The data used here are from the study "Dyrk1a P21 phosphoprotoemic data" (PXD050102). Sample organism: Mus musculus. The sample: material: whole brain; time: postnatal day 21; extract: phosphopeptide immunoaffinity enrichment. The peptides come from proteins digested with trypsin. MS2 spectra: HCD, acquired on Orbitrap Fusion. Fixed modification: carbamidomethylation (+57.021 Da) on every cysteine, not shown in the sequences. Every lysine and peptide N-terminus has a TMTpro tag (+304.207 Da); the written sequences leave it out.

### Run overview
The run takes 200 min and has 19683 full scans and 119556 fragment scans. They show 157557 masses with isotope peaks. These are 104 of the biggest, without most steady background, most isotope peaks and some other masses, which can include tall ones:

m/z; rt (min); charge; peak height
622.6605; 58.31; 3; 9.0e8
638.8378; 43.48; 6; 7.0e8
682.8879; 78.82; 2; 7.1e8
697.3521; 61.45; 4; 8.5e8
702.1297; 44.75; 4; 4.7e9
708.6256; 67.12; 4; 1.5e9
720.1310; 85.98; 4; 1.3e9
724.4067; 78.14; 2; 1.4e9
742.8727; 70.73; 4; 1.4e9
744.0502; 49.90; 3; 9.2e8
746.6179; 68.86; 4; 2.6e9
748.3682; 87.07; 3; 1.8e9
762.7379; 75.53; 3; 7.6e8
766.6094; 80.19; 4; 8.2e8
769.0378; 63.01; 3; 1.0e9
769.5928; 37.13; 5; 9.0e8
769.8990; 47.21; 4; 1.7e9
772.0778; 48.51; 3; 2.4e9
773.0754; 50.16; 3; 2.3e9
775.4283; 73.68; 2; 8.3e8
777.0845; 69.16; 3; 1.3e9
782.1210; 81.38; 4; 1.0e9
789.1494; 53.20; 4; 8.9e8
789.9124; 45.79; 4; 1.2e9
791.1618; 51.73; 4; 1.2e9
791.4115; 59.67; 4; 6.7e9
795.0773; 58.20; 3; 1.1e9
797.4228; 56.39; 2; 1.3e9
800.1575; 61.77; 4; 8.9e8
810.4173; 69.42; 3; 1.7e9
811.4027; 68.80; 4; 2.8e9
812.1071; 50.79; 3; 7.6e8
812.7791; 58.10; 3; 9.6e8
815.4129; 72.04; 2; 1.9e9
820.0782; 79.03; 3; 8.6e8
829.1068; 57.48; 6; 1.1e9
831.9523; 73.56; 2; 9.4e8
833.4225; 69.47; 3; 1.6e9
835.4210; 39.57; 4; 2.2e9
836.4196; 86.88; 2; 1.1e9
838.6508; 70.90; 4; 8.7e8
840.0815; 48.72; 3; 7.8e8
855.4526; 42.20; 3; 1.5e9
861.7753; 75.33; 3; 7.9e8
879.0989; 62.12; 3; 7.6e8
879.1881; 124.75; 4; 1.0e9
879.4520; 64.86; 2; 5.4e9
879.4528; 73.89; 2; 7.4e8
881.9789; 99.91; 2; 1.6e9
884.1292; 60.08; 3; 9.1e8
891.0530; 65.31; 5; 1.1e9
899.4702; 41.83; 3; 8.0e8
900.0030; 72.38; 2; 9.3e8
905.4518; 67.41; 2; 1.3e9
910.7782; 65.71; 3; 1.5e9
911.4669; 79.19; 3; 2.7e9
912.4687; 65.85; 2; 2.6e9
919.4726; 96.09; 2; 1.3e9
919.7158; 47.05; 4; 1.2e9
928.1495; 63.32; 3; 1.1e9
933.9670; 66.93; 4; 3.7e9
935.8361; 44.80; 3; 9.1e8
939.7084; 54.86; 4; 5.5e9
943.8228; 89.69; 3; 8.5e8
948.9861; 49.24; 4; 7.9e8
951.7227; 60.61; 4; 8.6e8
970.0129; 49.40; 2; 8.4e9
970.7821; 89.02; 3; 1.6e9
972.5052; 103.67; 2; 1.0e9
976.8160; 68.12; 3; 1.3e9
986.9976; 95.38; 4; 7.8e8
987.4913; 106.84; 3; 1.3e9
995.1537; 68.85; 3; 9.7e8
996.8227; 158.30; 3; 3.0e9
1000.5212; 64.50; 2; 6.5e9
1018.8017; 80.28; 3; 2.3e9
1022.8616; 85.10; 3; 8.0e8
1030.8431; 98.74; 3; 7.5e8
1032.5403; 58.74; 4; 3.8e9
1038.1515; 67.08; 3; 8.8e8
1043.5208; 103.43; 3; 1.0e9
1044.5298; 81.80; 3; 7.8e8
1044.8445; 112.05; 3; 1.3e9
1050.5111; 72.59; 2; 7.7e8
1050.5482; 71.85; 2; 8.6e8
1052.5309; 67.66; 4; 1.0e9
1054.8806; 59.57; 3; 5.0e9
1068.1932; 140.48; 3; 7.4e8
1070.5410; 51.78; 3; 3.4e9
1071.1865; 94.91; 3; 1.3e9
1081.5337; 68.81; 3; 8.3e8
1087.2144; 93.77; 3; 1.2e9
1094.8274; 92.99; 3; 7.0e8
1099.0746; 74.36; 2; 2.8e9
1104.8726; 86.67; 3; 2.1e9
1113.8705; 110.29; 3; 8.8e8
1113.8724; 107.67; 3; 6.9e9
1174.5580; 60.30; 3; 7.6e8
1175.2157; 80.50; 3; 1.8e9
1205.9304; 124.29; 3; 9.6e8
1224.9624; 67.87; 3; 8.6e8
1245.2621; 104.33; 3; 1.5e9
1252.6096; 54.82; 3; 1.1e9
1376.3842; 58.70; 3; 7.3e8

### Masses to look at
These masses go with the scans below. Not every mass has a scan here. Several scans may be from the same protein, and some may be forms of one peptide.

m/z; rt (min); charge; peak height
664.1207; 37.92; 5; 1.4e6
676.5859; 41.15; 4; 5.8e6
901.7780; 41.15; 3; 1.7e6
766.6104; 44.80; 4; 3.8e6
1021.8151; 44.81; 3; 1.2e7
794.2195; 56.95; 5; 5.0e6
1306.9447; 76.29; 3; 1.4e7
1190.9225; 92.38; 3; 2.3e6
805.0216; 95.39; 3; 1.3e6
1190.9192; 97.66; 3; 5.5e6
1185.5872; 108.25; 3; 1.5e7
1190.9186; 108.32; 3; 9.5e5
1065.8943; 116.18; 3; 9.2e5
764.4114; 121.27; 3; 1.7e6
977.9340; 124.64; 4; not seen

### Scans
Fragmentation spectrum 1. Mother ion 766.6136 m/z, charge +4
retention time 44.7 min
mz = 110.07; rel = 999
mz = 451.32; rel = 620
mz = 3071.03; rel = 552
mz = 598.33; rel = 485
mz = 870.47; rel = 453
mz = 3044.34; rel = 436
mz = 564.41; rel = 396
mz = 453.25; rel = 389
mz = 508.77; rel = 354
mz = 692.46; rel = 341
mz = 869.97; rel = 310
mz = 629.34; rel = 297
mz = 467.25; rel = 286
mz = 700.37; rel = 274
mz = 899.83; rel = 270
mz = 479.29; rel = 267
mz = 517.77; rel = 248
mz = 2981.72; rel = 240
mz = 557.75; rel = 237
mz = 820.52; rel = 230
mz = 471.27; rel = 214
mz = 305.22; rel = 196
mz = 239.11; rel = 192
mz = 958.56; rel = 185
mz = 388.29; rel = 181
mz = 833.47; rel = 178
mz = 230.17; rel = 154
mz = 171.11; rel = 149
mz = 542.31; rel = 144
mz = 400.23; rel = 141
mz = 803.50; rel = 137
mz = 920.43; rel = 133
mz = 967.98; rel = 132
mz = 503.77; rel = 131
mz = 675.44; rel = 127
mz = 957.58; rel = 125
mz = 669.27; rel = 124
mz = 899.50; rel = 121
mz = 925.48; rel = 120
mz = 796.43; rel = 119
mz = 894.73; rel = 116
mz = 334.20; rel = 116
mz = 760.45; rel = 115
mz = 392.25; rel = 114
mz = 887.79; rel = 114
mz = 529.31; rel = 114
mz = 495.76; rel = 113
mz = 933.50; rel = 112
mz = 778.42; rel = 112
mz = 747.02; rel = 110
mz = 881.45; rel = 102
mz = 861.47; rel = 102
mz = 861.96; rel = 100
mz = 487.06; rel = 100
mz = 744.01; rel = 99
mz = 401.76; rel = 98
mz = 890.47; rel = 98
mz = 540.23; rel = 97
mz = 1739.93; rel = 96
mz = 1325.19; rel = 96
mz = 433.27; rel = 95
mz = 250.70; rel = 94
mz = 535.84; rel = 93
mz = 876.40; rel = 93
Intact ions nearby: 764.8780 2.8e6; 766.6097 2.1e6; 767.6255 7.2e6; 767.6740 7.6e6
Match: QS(ph)SDSELMAQQHHAASTGLASAAGPAR
Confidence in the match: about even
Other possibilities: QSS(ph)DSELMAQQHHAASTGLASAAGPAR - less likely; QSSDS(ph)ELMAQQHHAASTGLASAAGPAR - less likely
The peaks do not settle the modification site.
Source protein: SH3 and multiple ankyrin repeat domains protein 3 (Shank3, Q4ACU6)
Fragment ions, taking the likeliest candidate: 400.23 = y_4, 471.27 = y_5, 542.31 = y_6, 629.34 = y_7, 700.37 = y_8, 870.47 = y_10, 433.27 = b_1, 796.43 = y_9-NH3, 920.43 = b_6-H3PO4, 110.07 = imm(H), 305.22 = cleaved tag

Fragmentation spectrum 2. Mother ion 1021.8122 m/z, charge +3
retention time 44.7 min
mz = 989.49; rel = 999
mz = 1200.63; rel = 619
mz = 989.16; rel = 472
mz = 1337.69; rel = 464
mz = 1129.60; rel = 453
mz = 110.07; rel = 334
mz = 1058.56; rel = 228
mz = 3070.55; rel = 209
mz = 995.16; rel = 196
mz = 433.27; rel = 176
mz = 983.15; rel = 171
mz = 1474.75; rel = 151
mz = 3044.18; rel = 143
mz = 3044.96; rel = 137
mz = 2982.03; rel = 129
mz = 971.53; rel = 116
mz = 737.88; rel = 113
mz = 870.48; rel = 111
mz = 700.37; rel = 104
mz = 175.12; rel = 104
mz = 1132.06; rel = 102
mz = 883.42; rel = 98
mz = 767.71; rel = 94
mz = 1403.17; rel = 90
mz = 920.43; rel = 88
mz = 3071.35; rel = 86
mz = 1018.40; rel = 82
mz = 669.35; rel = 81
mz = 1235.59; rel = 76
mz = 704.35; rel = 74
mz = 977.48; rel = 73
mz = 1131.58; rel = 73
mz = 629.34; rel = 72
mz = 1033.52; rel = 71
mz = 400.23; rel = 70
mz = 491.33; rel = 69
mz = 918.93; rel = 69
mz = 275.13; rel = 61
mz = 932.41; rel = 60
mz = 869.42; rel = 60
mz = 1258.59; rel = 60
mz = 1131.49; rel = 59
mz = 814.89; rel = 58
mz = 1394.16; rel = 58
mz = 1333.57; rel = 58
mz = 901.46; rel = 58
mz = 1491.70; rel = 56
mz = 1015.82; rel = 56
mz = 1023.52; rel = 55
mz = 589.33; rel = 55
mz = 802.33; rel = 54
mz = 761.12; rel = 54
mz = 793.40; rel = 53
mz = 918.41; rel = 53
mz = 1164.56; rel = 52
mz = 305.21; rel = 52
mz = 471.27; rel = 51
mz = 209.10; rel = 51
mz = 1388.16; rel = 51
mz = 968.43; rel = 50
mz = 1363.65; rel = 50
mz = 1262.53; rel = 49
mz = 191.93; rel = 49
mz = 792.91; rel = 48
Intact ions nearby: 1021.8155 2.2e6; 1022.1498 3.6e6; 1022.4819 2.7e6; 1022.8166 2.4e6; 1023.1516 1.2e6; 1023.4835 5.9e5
Match: QSS(ph)DSELMAQQHHAASTGLASAAGPAR
Confidence in the match: about even
Other possibilities: QS(ph)SDSELMAQQHHAASTGLASAAGPAR - less likely
The peaks do not settle the modification site.
Source protein: SH3 and multiple ankyrin repeat domains protein 3 (Shank3, Q4ACU6)
Fragment ions, taking the likeliest candidate: 175.12 = y_1, 400.23 = y_4, 471.27 = y_5, 629.34 = y_7, 700.37 = y_8, 870.48 = y_10, 971.53 = y_11, 1058.56 = y_12, 1129.60 = y_13, 1200.63 = y_14, 1337.69 = y_15, 669.35 = y_15^2+, 1474.75 = y_16, 737.88 = y_16^2+, 901.46 = y_19^2+, 1023.52 = y_21^2+, 433.27 = b_1, 802.33 = b_4, 1018.40 = b_6, 1131.49 = b_7, 1262.53 = b_8, 1333.57 = b_9, 932.41 = b_13^2+, 792.91 = y_17-H2O^2+, 793.40 = y_17-NH3^2+, 589.33 = b_3-H3PO4, 704.35 = b_4-H3PO4, 920.43 = b_6-H3PO4, 1033.52 = b_7-H3PO4, 1164.56 = b_8-H3PO4, 1235.59 = b_9-H3PO4, 1363.65 = b_10-H3PO4, 1491.70 = b_11-H3PO4, 814.89 = b_12-H3PO4^2+, 883.42 = b_13-H3PO4^2+, 918.93 = b_14-H3PO4^2+, 989.16 = parent-H3PO4^3+, 1015.82 = parent-H2O^3+, 209.10 = int. HA, 275.13 = int. HH, 110.07 = imm(H), 305.21 = cleaved tag, 989.49 = parent-H3PO4^3+ isotope

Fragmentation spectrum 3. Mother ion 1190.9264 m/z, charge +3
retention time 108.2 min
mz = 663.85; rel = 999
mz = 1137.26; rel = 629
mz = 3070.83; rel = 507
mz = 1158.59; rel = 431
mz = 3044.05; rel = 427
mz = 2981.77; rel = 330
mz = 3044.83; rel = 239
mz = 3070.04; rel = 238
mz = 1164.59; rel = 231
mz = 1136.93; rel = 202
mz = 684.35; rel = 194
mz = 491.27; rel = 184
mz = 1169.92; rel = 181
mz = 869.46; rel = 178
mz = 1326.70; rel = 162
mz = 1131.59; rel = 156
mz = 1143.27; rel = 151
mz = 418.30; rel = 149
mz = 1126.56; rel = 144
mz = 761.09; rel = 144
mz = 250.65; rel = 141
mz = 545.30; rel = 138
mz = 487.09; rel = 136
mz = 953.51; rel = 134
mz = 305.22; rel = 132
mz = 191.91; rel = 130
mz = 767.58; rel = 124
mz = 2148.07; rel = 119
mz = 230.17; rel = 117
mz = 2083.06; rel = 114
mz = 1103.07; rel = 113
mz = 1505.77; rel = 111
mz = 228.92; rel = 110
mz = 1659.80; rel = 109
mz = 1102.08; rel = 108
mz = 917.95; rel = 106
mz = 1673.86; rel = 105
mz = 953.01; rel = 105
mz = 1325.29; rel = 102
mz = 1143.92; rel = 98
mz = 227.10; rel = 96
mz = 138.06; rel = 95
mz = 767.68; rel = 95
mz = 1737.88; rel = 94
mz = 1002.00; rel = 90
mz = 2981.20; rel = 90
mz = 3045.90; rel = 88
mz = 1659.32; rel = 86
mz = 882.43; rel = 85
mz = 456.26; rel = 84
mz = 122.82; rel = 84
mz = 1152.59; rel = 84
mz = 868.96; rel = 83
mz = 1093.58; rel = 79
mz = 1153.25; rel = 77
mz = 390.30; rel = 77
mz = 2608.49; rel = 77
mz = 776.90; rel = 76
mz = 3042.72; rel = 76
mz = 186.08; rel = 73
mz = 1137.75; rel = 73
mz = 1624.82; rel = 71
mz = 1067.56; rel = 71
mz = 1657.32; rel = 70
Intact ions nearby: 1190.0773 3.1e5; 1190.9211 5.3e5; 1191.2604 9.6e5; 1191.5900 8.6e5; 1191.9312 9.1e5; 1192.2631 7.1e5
Match: LGAEEERPGT(ph)PELAPAPM(ox)QAAAVAEPMPSPR
Confidence in the match: highly likely
Source protein: SH3 and multiple ankyrin repeat domains protein 3 (Shank3, Q4ACU6)
Fragment ions: 456.26 = y_4, 684.35 = y_6, 418.30 = b_1, 545.30 = b_7^2+, 882.43 = b_13^2+, 917.95 = b_14^2+, 1002.00 = b_16^2+, 2083.06 = y_21-CH4SO, 1326.70 = b_10-H3PO4, 663.85 = b_10-H3PO4^2+, 776.90 = b_12-H3PO4^2+, 868.96 = b_14-H3PO4^2+, 953.01 = b_16-H3PO4^2+, 390.30 = a_1, 305.22 = cleaved tag, 953.51 = b_16-H3PO4^2+ isotope

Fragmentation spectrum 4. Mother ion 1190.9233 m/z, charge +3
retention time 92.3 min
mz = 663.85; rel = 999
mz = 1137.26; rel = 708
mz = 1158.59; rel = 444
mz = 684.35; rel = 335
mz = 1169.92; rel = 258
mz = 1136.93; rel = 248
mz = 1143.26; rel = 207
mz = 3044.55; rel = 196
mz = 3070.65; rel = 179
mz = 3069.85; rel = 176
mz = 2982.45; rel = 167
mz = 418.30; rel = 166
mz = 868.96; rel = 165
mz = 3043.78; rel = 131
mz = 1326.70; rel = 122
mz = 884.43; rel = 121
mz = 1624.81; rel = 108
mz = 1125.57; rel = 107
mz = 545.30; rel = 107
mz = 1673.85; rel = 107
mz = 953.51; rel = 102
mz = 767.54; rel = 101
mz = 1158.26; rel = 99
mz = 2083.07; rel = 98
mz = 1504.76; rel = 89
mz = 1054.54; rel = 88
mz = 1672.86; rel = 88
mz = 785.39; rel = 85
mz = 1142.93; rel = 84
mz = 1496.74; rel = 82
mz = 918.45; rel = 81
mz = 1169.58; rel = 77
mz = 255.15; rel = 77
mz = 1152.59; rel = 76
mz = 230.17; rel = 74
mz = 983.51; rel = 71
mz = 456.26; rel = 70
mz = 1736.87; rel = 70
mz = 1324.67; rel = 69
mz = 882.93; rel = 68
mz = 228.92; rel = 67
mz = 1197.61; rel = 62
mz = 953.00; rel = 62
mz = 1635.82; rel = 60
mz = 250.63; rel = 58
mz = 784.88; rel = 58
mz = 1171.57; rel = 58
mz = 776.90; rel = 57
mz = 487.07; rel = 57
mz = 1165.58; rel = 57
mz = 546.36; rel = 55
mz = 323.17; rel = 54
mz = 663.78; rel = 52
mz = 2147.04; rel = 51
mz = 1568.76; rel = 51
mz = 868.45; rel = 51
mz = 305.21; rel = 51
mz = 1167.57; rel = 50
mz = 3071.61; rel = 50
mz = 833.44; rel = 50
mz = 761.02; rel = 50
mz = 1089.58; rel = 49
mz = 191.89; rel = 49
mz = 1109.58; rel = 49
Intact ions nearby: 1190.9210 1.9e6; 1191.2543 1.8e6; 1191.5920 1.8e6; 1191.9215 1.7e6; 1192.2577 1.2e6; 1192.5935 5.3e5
Same precursor as scan 3, but 16 min earlier. Shared peaks include scan 3's b_1, b_7^2+, y_4 and y_6.
Match: LGAEEERPGT(ph)PELAPAPM(ox)QAAAVAEPMPSPR
Confidence in the match: almost certain
Source protein: SH3 and multiple ankyrin repeat domains protein 3 (Shank3, Q4ACU6)
Fragment ions: 456.26 = y_4, 684.35 = y_6, 884.43 = y_8, 983.51 = y_9, 1054.54 = y_10, 1125.57 = y_11, 1324.67 = y_13, 1568.76 = y_15, 784.88 = y_15^2+, 418.30 = b_1, 546.36 = b_3, 1089.58 = b_7, 545.30 = b_7^2+, 255.15 = y_2-NH3, 1504.76 = y_15-CH4SO, 1672.86 = y_17-CH4SO, 2083.07 = y_21-CH4SO, 1326.70 = b_10-H3PO4, 663.85 = b_10-H3PO4^2+, 776.90 = b_12-H3PO4^2+, 833.44 = b_13-H3PO4^2+, 868.96 = b_14-H3PO4^2+, 953.00 = b_16-H3PO4^2+, 1158.26 = parent-H3PO4^3+, 1169.58 = parent-CH4SO^3+, 305.21 = cleaved tag, 785.39 = y_15^2+ isotope, 953.51 = b_16-H3PO4^2+ isotope, 1169.92 = parent-CH4SO^3+ isotope, 1673.85 = y_17-CH4SO isotope

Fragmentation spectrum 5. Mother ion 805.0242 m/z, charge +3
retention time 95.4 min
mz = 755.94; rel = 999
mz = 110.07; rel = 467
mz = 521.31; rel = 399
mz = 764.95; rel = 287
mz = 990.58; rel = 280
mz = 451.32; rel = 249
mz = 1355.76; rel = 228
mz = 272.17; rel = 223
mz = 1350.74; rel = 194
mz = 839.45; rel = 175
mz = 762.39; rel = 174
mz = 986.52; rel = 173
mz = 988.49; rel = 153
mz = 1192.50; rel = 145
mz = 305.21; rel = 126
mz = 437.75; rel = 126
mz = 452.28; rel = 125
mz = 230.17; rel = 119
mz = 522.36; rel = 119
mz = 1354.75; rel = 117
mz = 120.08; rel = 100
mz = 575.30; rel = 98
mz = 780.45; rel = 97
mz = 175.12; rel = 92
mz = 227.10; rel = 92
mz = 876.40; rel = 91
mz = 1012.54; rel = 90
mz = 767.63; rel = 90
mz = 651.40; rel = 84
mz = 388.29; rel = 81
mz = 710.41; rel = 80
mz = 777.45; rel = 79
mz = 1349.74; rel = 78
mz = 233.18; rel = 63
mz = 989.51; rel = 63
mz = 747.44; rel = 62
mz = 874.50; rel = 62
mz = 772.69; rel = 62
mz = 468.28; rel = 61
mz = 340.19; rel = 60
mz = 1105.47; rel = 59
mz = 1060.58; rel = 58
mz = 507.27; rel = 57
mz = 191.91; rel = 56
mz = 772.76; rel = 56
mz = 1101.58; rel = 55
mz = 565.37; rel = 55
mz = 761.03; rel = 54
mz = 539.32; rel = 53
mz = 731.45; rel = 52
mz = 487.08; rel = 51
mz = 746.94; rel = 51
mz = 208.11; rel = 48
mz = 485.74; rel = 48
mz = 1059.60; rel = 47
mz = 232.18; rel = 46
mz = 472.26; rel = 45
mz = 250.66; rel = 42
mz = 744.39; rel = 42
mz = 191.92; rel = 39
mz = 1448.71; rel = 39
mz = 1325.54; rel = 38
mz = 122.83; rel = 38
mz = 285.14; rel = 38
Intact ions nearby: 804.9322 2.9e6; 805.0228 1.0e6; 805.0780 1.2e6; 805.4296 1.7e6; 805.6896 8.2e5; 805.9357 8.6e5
Match: YIEEFHSNDWDYAS(ph)PR
Confidence in the match: almost certain
Source protein: Microtubule cross-linking factor 1 (Mtcl1, Q3UHU5)
Fragment ions: 175.12 = y_1, 272.17 = y_2, 468.28 = b_1, 710.41 = b_3, 839.45 = b_4, 986.52 = b_5, 575.30 = y_5-H3PO4, 876.40 = y_7-H3PO4, 1105.47 = y_9-H3PO4, 1192.50 = y_10-H3PO4, 110.07 = imm(H), 120.08 = imm(F), 305.21 = cleaved tag

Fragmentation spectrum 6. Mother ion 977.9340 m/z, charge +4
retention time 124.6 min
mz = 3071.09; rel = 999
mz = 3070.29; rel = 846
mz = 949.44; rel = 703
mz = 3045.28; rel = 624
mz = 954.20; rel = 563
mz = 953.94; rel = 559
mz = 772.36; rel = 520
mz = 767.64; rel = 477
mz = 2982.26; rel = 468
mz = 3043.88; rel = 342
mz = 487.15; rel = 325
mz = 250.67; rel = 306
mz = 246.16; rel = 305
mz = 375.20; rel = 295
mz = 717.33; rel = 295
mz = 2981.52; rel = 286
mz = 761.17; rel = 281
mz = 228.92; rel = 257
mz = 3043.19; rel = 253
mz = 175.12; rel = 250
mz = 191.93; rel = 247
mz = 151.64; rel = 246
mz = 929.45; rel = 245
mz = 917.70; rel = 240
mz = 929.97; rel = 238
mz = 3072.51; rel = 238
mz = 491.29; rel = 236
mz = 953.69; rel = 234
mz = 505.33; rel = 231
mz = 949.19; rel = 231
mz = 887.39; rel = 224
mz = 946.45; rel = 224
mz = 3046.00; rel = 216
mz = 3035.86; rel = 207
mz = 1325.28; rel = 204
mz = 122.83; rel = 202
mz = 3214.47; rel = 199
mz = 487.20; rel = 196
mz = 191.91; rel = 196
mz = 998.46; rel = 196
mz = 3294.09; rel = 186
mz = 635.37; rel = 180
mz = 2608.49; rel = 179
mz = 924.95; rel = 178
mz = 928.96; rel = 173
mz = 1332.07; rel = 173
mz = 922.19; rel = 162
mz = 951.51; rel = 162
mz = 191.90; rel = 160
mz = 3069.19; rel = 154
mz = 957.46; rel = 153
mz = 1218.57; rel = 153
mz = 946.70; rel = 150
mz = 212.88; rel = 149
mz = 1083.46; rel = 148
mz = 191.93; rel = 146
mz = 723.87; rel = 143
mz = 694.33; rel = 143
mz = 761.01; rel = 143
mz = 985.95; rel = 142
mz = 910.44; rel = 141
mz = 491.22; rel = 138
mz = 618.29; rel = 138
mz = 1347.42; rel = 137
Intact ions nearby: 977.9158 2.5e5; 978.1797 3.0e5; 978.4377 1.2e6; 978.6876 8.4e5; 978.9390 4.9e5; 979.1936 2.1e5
Match: none found

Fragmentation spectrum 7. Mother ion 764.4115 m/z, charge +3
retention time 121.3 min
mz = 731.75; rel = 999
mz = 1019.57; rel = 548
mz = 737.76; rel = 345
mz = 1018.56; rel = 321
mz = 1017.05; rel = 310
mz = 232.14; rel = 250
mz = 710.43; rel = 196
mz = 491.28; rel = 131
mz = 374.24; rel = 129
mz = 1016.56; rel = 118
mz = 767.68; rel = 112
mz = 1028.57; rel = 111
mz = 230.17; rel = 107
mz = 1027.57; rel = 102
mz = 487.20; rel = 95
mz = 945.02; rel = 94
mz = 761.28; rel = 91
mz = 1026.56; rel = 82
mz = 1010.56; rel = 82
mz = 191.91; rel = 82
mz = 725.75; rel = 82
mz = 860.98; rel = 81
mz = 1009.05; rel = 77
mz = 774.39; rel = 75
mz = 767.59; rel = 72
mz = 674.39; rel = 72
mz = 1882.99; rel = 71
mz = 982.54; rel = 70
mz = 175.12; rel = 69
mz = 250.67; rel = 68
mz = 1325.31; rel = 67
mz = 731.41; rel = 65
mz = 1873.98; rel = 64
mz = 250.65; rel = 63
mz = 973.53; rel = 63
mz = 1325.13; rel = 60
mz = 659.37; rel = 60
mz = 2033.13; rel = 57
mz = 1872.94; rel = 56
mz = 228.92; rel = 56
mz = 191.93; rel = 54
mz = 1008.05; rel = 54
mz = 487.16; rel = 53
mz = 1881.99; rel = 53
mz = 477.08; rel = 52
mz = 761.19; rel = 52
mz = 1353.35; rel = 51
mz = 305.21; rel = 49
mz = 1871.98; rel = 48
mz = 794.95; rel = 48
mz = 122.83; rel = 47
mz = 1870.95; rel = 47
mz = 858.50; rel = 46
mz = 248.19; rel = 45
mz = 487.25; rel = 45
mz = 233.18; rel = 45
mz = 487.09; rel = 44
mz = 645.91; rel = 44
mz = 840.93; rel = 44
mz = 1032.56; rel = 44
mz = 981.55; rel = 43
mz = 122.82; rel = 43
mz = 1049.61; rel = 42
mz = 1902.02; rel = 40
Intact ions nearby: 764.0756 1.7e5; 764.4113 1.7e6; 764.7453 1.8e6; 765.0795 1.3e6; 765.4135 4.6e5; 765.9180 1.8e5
Match: S(ph)VGEDEKLASLLEGR
Confidence in the match: almost certain
Source protein: SH3 and multiple ankyrin repeat domains protein 3 (Shank3, Q4ACU6)
Fragment ions: 175.12 = y_1, 232.14 = y_2, 674.39 = y_6, 858.50 = y_8, 645.91 = y_9^2+, 710.43 = y_10^2+, 860.98 = y_13^2+, 659.37 = b_4-H3PO4, 774.39 = b_5-H3PO4, 981.55 = b_13-H3PO4^2+, 731.75 = parent-H3PO4^3+, 305.21 = cleaved tag

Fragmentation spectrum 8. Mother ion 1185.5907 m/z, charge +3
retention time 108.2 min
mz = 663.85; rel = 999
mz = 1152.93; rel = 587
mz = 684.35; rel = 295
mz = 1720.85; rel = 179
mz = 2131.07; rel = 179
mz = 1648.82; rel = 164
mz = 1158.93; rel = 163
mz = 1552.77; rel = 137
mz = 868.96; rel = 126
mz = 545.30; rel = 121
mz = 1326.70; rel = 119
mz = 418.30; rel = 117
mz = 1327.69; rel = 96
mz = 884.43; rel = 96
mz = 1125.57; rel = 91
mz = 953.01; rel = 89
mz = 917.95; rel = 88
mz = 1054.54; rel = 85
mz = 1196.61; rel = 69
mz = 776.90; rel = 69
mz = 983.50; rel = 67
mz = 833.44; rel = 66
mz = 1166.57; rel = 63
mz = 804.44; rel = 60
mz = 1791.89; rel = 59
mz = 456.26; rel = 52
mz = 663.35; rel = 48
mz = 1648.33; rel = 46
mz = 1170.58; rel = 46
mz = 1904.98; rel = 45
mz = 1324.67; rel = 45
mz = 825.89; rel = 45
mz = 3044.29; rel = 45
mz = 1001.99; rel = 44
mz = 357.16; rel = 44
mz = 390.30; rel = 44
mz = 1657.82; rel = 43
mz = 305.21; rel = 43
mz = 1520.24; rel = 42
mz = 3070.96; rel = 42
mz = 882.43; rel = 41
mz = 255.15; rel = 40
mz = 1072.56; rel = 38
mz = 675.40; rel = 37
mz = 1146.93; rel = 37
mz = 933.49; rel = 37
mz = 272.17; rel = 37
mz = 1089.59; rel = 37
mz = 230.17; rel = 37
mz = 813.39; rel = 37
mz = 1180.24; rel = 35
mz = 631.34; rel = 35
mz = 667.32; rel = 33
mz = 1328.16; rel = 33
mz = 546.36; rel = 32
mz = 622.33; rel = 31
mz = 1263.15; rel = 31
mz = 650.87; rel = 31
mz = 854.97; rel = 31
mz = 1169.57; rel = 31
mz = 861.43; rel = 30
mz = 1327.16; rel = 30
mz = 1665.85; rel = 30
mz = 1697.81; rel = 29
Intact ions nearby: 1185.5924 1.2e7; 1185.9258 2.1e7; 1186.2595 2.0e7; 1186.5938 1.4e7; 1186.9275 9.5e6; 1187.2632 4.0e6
Relative to scan 4, this peptide measures about 16.00 Da lighter. Recurring here: that scan's b_7^2+, y_4, y_6, y_8, y_9, y_10, y_11 and y_13. Shifted by that mass: scan 4's y_15 to 1552.77.
Match: LGAEEERPGT(ph)PELAPAPMQAAAVAEPMPSPR
Confidence in the match: almost certain
Source protein: SH3 and multiple ankyrin repeat domains protein 3 (Shank3, Q4ACU6)
Fragment ions: 272.17 = y_2, 456.26 = y_4, 684.35 = y_6, 813.39 = y_7, 884.43 = y_8, 983.50 = y_9, 1054.54 = y_10, 1125.57 = y_11, 1196.61 = y_12, 1324.67 = y_13, 1552.77 = y_15, 1720.85 = y_17, 1791.89 = y_18, 1904.98 = y_19, 2131.07 = y_21, 418.30 = b_1, 546.36 = b_3, 675.40 = b_4, 804.44 = b_5, 933.49 = b_6, 1089.59 = b_7, 545.30 = b_7^2+, 622.33 = b_9^2+, 825.89 = b_12^2+, 882.43 = b_13^2+, 917.95 = b_14^2+, 1001.99 = b_16^2+, 255.15 = y_2-NH3, 667.32 = y_6-NH3, 1520.24 = y_30-H3PO4^2+, 1072.56 = b_7-NH3, 1326.70 = b_10-H3PO4, 663.85 = b_10-H3PO4^2+, 833.44 = b_13-H3PO4^2+, 868.96 = b_14-H3PO4^2+, 1327.16 = b_23-H2O^2+, 390.30 = a_1, 1152.93 = parent-H3PO4^3+, 357.16 = int. PMQ, 305.21 = cleaved tag

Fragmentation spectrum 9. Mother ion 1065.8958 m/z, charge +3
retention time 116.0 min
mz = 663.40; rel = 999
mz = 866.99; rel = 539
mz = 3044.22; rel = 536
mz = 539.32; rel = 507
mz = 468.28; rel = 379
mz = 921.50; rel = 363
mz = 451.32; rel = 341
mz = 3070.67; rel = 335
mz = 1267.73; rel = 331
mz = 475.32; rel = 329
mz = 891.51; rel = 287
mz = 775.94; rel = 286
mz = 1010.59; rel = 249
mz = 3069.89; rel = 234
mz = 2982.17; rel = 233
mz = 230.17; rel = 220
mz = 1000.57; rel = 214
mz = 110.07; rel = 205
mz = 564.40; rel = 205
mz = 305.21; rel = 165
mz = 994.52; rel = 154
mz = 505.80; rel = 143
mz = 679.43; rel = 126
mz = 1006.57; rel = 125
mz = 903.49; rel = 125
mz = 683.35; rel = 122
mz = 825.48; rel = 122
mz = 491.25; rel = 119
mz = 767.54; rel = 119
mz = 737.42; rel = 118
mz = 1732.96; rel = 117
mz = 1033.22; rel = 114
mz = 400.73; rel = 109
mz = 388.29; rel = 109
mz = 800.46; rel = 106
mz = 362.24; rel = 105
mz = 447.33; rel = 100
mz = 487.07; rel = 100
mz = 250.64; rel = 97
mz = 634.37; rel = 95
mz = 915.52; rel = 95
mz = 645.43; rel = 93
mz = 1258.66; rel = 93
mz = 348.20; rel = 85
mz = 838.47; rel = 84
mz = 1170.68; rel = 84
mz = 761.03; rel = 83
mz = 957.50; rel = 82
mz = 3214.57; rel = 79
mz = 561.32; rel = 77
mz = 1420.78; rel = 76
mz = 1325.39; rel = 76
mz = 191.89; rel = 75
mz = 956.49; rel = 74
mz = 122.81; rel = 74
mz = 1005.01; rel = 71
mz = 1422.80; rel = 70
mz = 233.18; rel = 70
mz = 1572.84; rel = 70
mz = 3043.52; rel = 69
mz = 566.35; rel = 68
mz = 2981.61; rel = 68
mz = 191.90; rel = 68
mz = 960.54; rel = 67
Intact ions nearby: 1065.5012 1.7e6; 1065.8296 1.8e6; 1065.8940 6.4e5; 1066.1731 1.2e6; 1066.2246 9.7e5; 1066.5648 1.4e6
Match: GLPSAGSKEDVT(ph)PPLS(ph)PDDLK
Confidence in the match: highly likely
Source protein: Microtubule cross-linking factor 1 (Mtcl1, Q3UHU5)
Fragment ions: 451.32 = y_1, 564.40 = y_2, 679.43 = y_3, 891.51 = y_5, 683.35 = y_9^2+, 362.24 = b_1, 475.32 = b_2, 775.94 = b_10^2+, 825.48 = b_11^2+, 960.54 = y_6-H3PO4, 1170.68 = y_8-H3PO4, 1267.73 = y_9-H3PO4, 634.37 = y_9-H3PO4^2+, 1732.96 = b_12-H3PO4, 866.99 = b_12-H3PO4^2+, 915.52 = b_13-H3PO4^2+, 447.33 = a_2, 1033.22 = parent-H3PO4^3+, 305.21 = cleaved tag

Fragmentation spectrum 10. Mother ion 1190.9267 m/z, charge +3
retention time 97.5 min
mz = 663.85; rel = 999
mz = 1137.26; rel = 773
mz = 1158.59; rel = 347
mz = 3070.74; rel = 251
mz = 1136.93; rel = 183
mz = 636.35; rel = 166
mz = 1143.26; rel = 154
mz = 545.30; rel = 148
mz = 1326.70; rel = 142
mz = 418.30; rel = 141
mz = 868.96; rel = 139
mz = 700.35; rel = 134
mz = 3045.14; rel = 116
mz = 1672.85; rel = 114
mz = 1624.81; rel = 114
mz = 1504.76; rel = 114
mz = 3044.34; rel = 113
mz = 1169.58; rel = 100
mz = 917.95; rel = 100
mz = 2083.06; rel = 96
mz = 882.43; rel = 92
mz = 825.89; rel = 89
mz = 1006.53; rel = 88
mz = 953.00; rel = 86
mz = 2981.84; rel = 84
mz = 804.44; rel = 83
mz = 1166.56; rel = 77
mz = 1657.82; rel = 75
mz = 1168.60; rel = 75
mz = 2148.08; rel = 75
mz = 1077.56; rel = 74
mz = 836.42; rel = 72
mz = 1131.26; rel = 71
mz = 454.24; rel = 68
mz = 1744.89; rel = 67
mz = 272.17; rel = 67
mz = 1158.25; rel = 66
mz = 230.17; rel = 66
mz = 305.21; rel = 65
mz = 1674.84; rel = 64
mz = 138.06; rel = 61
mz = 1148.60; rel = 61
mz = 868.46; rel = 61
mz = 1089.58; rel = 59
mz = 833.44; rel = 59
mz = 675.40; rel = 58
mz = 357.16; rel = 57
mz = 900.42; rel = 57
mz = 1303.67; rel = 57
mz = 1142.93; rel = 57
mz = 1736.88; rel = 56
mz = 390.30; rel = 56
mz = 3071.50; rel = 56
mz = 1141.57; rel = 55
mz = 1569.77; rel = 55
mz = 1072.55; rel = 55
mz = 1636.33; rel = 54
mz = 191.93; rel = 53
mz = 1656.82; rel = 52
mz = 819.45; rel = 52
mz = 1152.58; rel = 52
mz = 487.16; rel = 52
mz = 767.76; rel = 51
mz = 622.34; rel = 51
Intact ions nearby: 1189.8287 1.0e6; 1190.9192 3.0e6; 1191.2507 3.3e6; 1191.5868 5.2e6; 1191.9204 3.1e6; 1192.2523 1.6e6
The same precursor as scan 3, but 11 min earlier. A modification may sit on another residue here, which would move the fragments between the two sites. Recurring here: that scan's b_1, b_7^2+, b_13^2+ and b_14^2+.
Match: LGAEEERPGT(ph)PELAPAPMQAAAVAEPM(ox)PSPR
Confidence in the match: highly likely
Source protein: SH3 and multiple ankyrin repeat domains protein 3 (Shank3, Q4ACU6)
Fragment ions: 272.17 = y_2, 700.35 = y_6, 900.42 = y_8, 1141.57 = y_11, 418.30 = b_1, 675.40 = b_4, 804.44 = b_5, 1089.58 = b_7, 545.30 = b_7^2+, 622.34 = b_9^2+, 825.89 = b_12^2+, 882.43 = b_13^2+, 917.95 = b_14^2+, 636.35 = y_6-CH4SO, 836.42 = y_8-CH4SO, 1006.53 = y_10-CH4SO, 1077.56 = y_11-CH4SO, 1148.60 = y_12-CH4SO, 1504.76 = y_15-CH4SO, 1672.85 = y_17-CH4SO, 2083.06 = y_21-CH4SO, 1072.55 = b_7-NH3, 1326.70 = b_10-H3PO4, 663.85 = b_10-H3PO4^2+, 833.44 = b_13-H3PO4^2+, 868.96 = b_14-H3PO4^2+, 953.00 = b_16-H3PO4^2+, 390.30 = a_1, 1158.25 = parent-H3PO4^3+, 1169.58 = parent-CH4SO^3+, 357.16 = int. PMQ, 305.21 = cleaved tag

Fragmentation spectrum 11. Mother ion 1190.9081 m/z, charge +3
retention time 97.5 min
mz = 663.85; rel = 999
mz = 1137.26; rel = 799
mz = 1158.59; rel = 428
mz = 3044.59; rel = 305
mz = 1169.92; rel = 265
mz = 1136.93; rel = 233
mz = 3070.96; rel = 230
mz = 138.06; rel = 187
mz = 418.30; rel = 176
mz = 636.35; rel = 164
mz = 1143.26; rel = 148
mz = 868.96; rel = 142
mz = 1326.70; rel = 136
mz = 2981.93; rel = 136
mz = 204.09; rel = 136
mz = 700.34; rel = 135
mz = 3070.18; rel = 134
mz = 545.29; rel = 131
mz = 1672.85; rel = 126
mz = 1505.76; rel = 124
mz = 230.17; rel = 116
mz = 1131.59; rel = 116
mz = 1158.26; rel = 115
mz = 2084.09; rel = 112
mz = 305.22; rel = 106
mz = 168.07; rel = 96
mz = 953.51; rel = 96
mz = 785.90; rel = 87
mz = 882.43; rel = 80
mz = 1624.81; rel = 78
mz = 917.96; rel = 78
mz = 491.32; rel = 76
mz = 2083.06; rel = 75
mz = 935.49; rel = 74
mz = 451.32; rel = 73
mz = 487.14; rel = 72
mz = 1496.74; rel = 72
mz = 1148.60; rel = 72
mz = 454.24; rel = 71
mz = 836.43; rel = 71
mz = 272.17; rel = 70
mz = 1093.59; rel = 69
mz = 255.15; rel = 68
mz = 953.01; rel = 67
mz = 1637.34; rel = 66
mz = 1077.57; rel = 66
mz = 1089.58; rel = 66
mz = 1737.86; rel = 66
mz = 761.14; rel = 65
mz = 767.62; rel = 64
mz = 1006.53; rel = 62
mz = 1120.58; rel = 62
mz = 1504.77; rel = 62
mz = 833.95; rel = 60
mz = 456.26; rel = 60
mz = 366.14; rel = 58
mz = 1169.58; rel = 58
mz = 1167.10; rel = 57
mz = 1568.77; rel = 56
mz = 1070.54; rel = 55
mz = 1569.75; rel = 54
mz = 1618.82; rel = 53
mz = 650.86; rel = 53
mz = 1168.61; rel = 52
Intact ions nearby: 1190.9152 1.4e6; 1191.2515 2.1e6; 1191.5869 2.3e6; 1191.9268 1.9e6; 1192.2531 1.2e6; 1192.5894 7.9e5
Same precursor as scan 4, but 5 min later. A modification may sit on another residue here, which would move the fragments between the two sites. Recurring here: scan 4's b_1, b_7, b_7^2+, y_4 and y_15.
Match: LGAEEERPGT(ph)PELAPAPMQAAAVAEPM(ox)PSPR
Confidence in the match: highly likely
Source protein: SH3 and multiple ankyrin repeat domains protein 3 (Shank3, Q4ACU6)
Fragment ions: 272.17 = y_2, 456.26 = y_4, 700.34 = y_6, 1070.54 = y_10, 1568.77 = y_15, 418.30 = b_1, 1089.58 = b_7, 545.29 = b_7^2+, 882.43 = b_13^2+, 917.96 = b_14^2+, 255.15 = y_2-NH3, 636.35 = y_6-CH4SO, 836.43 = y_8-CH4SO, 935.49 = y_9-CH4SO, 1006.53 = y_10-CH4SO, 1077.57 = y_11-CH4SO, 1148.60 = y_12-CH4SO, 1504.77 = y_15-CH4SO, 1672.85 = y_17-CH4SO, 2083.06 = y_21-CH4SO, 1326.70 = b_10-H3PO4, 663.85 = b_10-H3PO4^2+, 868.96 = b_14-H3PO4^2+, 953.01 = b_16-H3PO4^2+, 1158.26 = parent-H3PO4^3+, 1169.58 = parent-CH4SO^3+, 305.22 = cleaved tag, 953.51 = b_16-H3PO4^2+ isotope, 1158.59 = parent-H3PO4^3+ isotope

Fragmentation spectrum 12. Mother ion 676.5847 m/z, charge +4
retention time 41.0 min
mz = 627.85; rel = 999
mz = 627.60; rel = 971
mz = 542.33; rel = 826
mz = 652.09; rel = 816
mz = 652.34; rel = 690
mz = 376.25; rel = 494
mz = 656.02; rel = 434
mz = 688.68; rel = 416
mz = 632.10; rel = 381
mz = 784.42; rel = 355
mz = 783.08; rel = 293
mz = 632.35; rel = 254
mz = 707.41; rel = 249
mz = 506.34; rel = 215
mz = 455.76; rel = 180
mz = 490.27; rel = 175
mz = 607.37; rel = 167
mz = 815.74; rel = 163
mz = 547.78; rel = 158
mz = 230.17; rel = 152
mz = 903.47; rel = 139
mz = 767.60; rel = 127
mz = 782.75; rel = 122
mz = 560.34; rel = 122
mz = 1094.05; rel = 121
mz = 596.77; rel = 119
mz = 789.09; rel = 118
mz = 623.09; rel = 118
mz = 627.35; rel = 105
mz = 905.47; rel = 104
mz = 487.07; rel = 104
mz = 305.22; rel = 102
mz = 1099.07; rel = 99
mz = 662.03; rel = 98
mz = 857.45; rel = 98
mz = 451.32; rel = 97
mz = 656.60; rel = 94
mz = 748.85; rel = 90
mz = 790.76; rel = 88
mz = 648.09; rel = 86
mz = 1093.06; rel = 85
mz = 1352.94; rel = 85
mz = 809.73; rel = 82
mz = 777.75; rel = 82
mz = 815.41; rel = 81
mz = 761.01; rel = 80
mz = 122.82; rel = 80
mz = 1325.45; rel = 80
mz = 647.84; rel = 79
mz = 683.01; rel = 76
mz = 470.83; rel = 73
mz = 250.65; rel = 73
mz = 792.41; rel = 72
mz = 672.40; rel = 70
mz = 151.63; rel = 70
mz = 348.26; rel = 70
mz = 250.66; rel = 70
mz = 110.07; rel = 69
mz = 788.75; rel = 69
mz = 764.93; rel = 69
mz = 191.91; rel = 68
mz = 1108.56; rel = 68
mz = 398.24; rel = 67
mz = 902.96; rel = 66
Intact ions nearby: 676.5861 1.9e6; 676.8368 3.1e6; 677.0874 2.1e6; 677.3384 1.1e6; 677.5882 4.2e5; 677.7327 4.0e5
Match: APS(ph)PRDS(ph)DAESDAGKK
Confidence in the match: almost certain
Source protein: Microtubule cross-linking factor 1 (Mtcl1, Q3UHU5)
Fragment ions: 451.32 = y_1, 470.83 = y_3^2+, 506.34 = y_4^2+, 607.37 = y_6^2+, 707.41 = y_8^2+, 764.93 = y_9^2+, 688.68 = y_13^3+, 376.25 = b_1, 542.33 = b_3-H3PO4, 398.24 = b_5-H3PO4^2+, 455.76 = b_6-H3PO4^2+, 596.77 = b_8-H3PO4^2+, 348.26 = a_1, 652.09 = parent-H3PO4^4+, 305.22 = cleaved tag, 652.34 = parent-H3PO4^4+ isotope

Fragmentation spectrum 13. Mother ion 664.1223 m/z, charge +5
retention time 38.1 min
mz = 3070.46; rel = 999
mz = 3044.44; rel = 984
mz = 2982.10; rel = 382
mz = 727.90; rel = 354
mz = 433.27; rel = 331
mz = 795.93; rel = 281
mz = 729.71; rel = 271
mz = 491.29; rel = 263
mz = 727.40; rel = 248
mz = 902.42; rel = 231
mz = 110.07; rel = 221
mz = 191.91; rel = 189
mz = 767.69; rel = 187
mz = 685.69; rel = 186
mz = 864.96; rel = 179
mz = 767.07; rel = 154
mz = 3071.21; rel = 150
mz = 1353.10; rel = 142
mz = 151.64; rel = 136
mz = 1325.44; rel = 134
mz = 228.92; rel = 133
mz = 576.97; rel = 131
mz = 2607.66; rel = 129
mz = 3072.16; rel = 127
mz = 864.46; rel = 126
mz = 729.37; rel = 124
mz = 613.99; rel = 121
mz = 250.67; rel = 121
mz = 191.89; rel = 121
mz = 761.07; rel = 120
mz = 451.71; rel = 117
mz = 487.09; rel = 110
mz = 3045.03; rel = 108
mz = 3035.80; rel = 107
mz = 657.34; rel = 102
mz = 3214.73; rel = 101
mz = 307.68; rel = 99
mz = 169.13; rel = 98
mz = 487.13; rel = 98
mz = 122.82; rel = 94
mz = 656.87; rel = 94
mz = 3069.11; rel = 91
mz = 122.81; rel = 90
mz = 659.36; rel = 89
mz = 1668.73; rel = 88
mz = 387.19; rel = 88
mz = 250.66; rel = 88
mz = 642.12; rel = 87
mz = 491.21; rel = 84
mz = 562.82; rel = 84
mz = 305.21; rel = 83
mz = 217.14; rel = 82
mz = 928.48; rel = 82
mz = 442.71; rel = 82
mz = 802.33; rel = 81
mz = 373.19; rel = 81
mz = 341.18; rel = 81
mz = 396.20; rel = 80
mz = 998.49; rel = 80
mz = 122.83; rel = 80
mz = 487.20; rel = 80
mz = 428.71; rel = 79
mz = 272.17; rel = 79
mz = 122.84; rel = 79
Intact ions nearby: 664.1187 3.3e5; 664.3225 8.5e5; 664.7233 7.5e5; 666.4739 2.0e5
Match: QS(ph)SDSELMAQQHHAASTGLASAAGPARPR
Confidence in the match: about even
Other possibilities: QSS(ph)DSELMAQQHHAASTGLASAAGPARPR - less likely
The peaks do not settle the modification site.
Source protein: SH3 and multiple ankyrin repeat domains protein 3 (Shank3, Q4ACU6)
Fragment ions, taking the likeliest candidate: 272.17 = y_2, 727.40 = y_16^2+, 795.93 = y_17^2+, 864.46 = y_18^2+, 928.48 = y_19^2+, 685.69 = y_21^3+, 729.37 = y_22^3+, 767.07 = y_23^3+, 433.27 = b_1, 802.33 = b_4, 110.07 = imm(H), 305.21 = cleaved tag, 727.90 = y_16^2+ isotope, 729.71 = y_22^3+ isotope, 864.96 = y_18^2+ isotope

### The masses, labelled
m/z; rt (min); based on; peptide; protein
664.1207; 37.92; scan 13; QS(ph)SDSELMAQQHHAASTGLASAAGPARPR (site uncertain); Shank3
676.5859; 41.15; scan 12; APS(ph)PRDS(ph)DAESDAGKK; Mtcl1
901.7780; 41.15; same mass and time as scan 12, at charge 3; APS(ph)PRDS(ph)DAESDAGKK; Mtcl1
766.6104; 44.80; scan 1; QS(ph)SDSELMAQQHHAASTGLASAAGPAR (site uncertain); Shank3
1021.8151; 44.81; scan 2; QSS(ph)DSELMAQQHHAASTGLASAAGPAR (site uncertain); Shank3
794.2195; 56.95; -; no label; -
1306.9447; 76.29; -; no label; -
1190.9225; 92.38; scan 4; LGAEEERPGT(ph)PELAPAPM(ox)QAAAVAEPMPSPR; Shank3
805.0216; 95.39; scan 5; YIEEFHSNDWDYAS(ph)PR; Mtcl1
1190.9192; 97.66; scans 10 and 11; LGAEEERPGT(ph)PELAPAPMQAAAVAEPM(ox)PSPR; Shank3
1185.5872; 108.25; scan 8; LGAEEERPGT(ph)PELAPAPMQAAAVAEPMPSPR; Shank3
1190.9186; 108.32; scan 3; LGAEEERPGT(ph)PELAPAPM(ox)QAAAVAEPMPSPR; Shank3
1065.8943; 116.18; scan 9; GLPSAGSKEDVT(ph)PPLS(ph)PDDLK; Mtcl1
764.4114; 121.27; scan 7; S(ph)VGEDEKLASLLEGR; Shank3
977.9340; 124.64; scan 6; no label; -

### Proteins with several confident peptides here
- Scans 1, 2, 3, 4, 7, 8, 10, 11 and 13: 4 peptides of SH3 and multiple ankyrin repeat domains protein 3 (Shank3, Q4ACU6). These scans cover residues 781-795, 1225-1255 and 1436-1464 of its 1730 residues.
- Scans 5, 9 and 12: 3 peptides of Microtubule cross-linking factor 1 (Mtcl1, Q3UHU5). These scans cover residues 731-746 and 1392-1428 of its 1945 residues.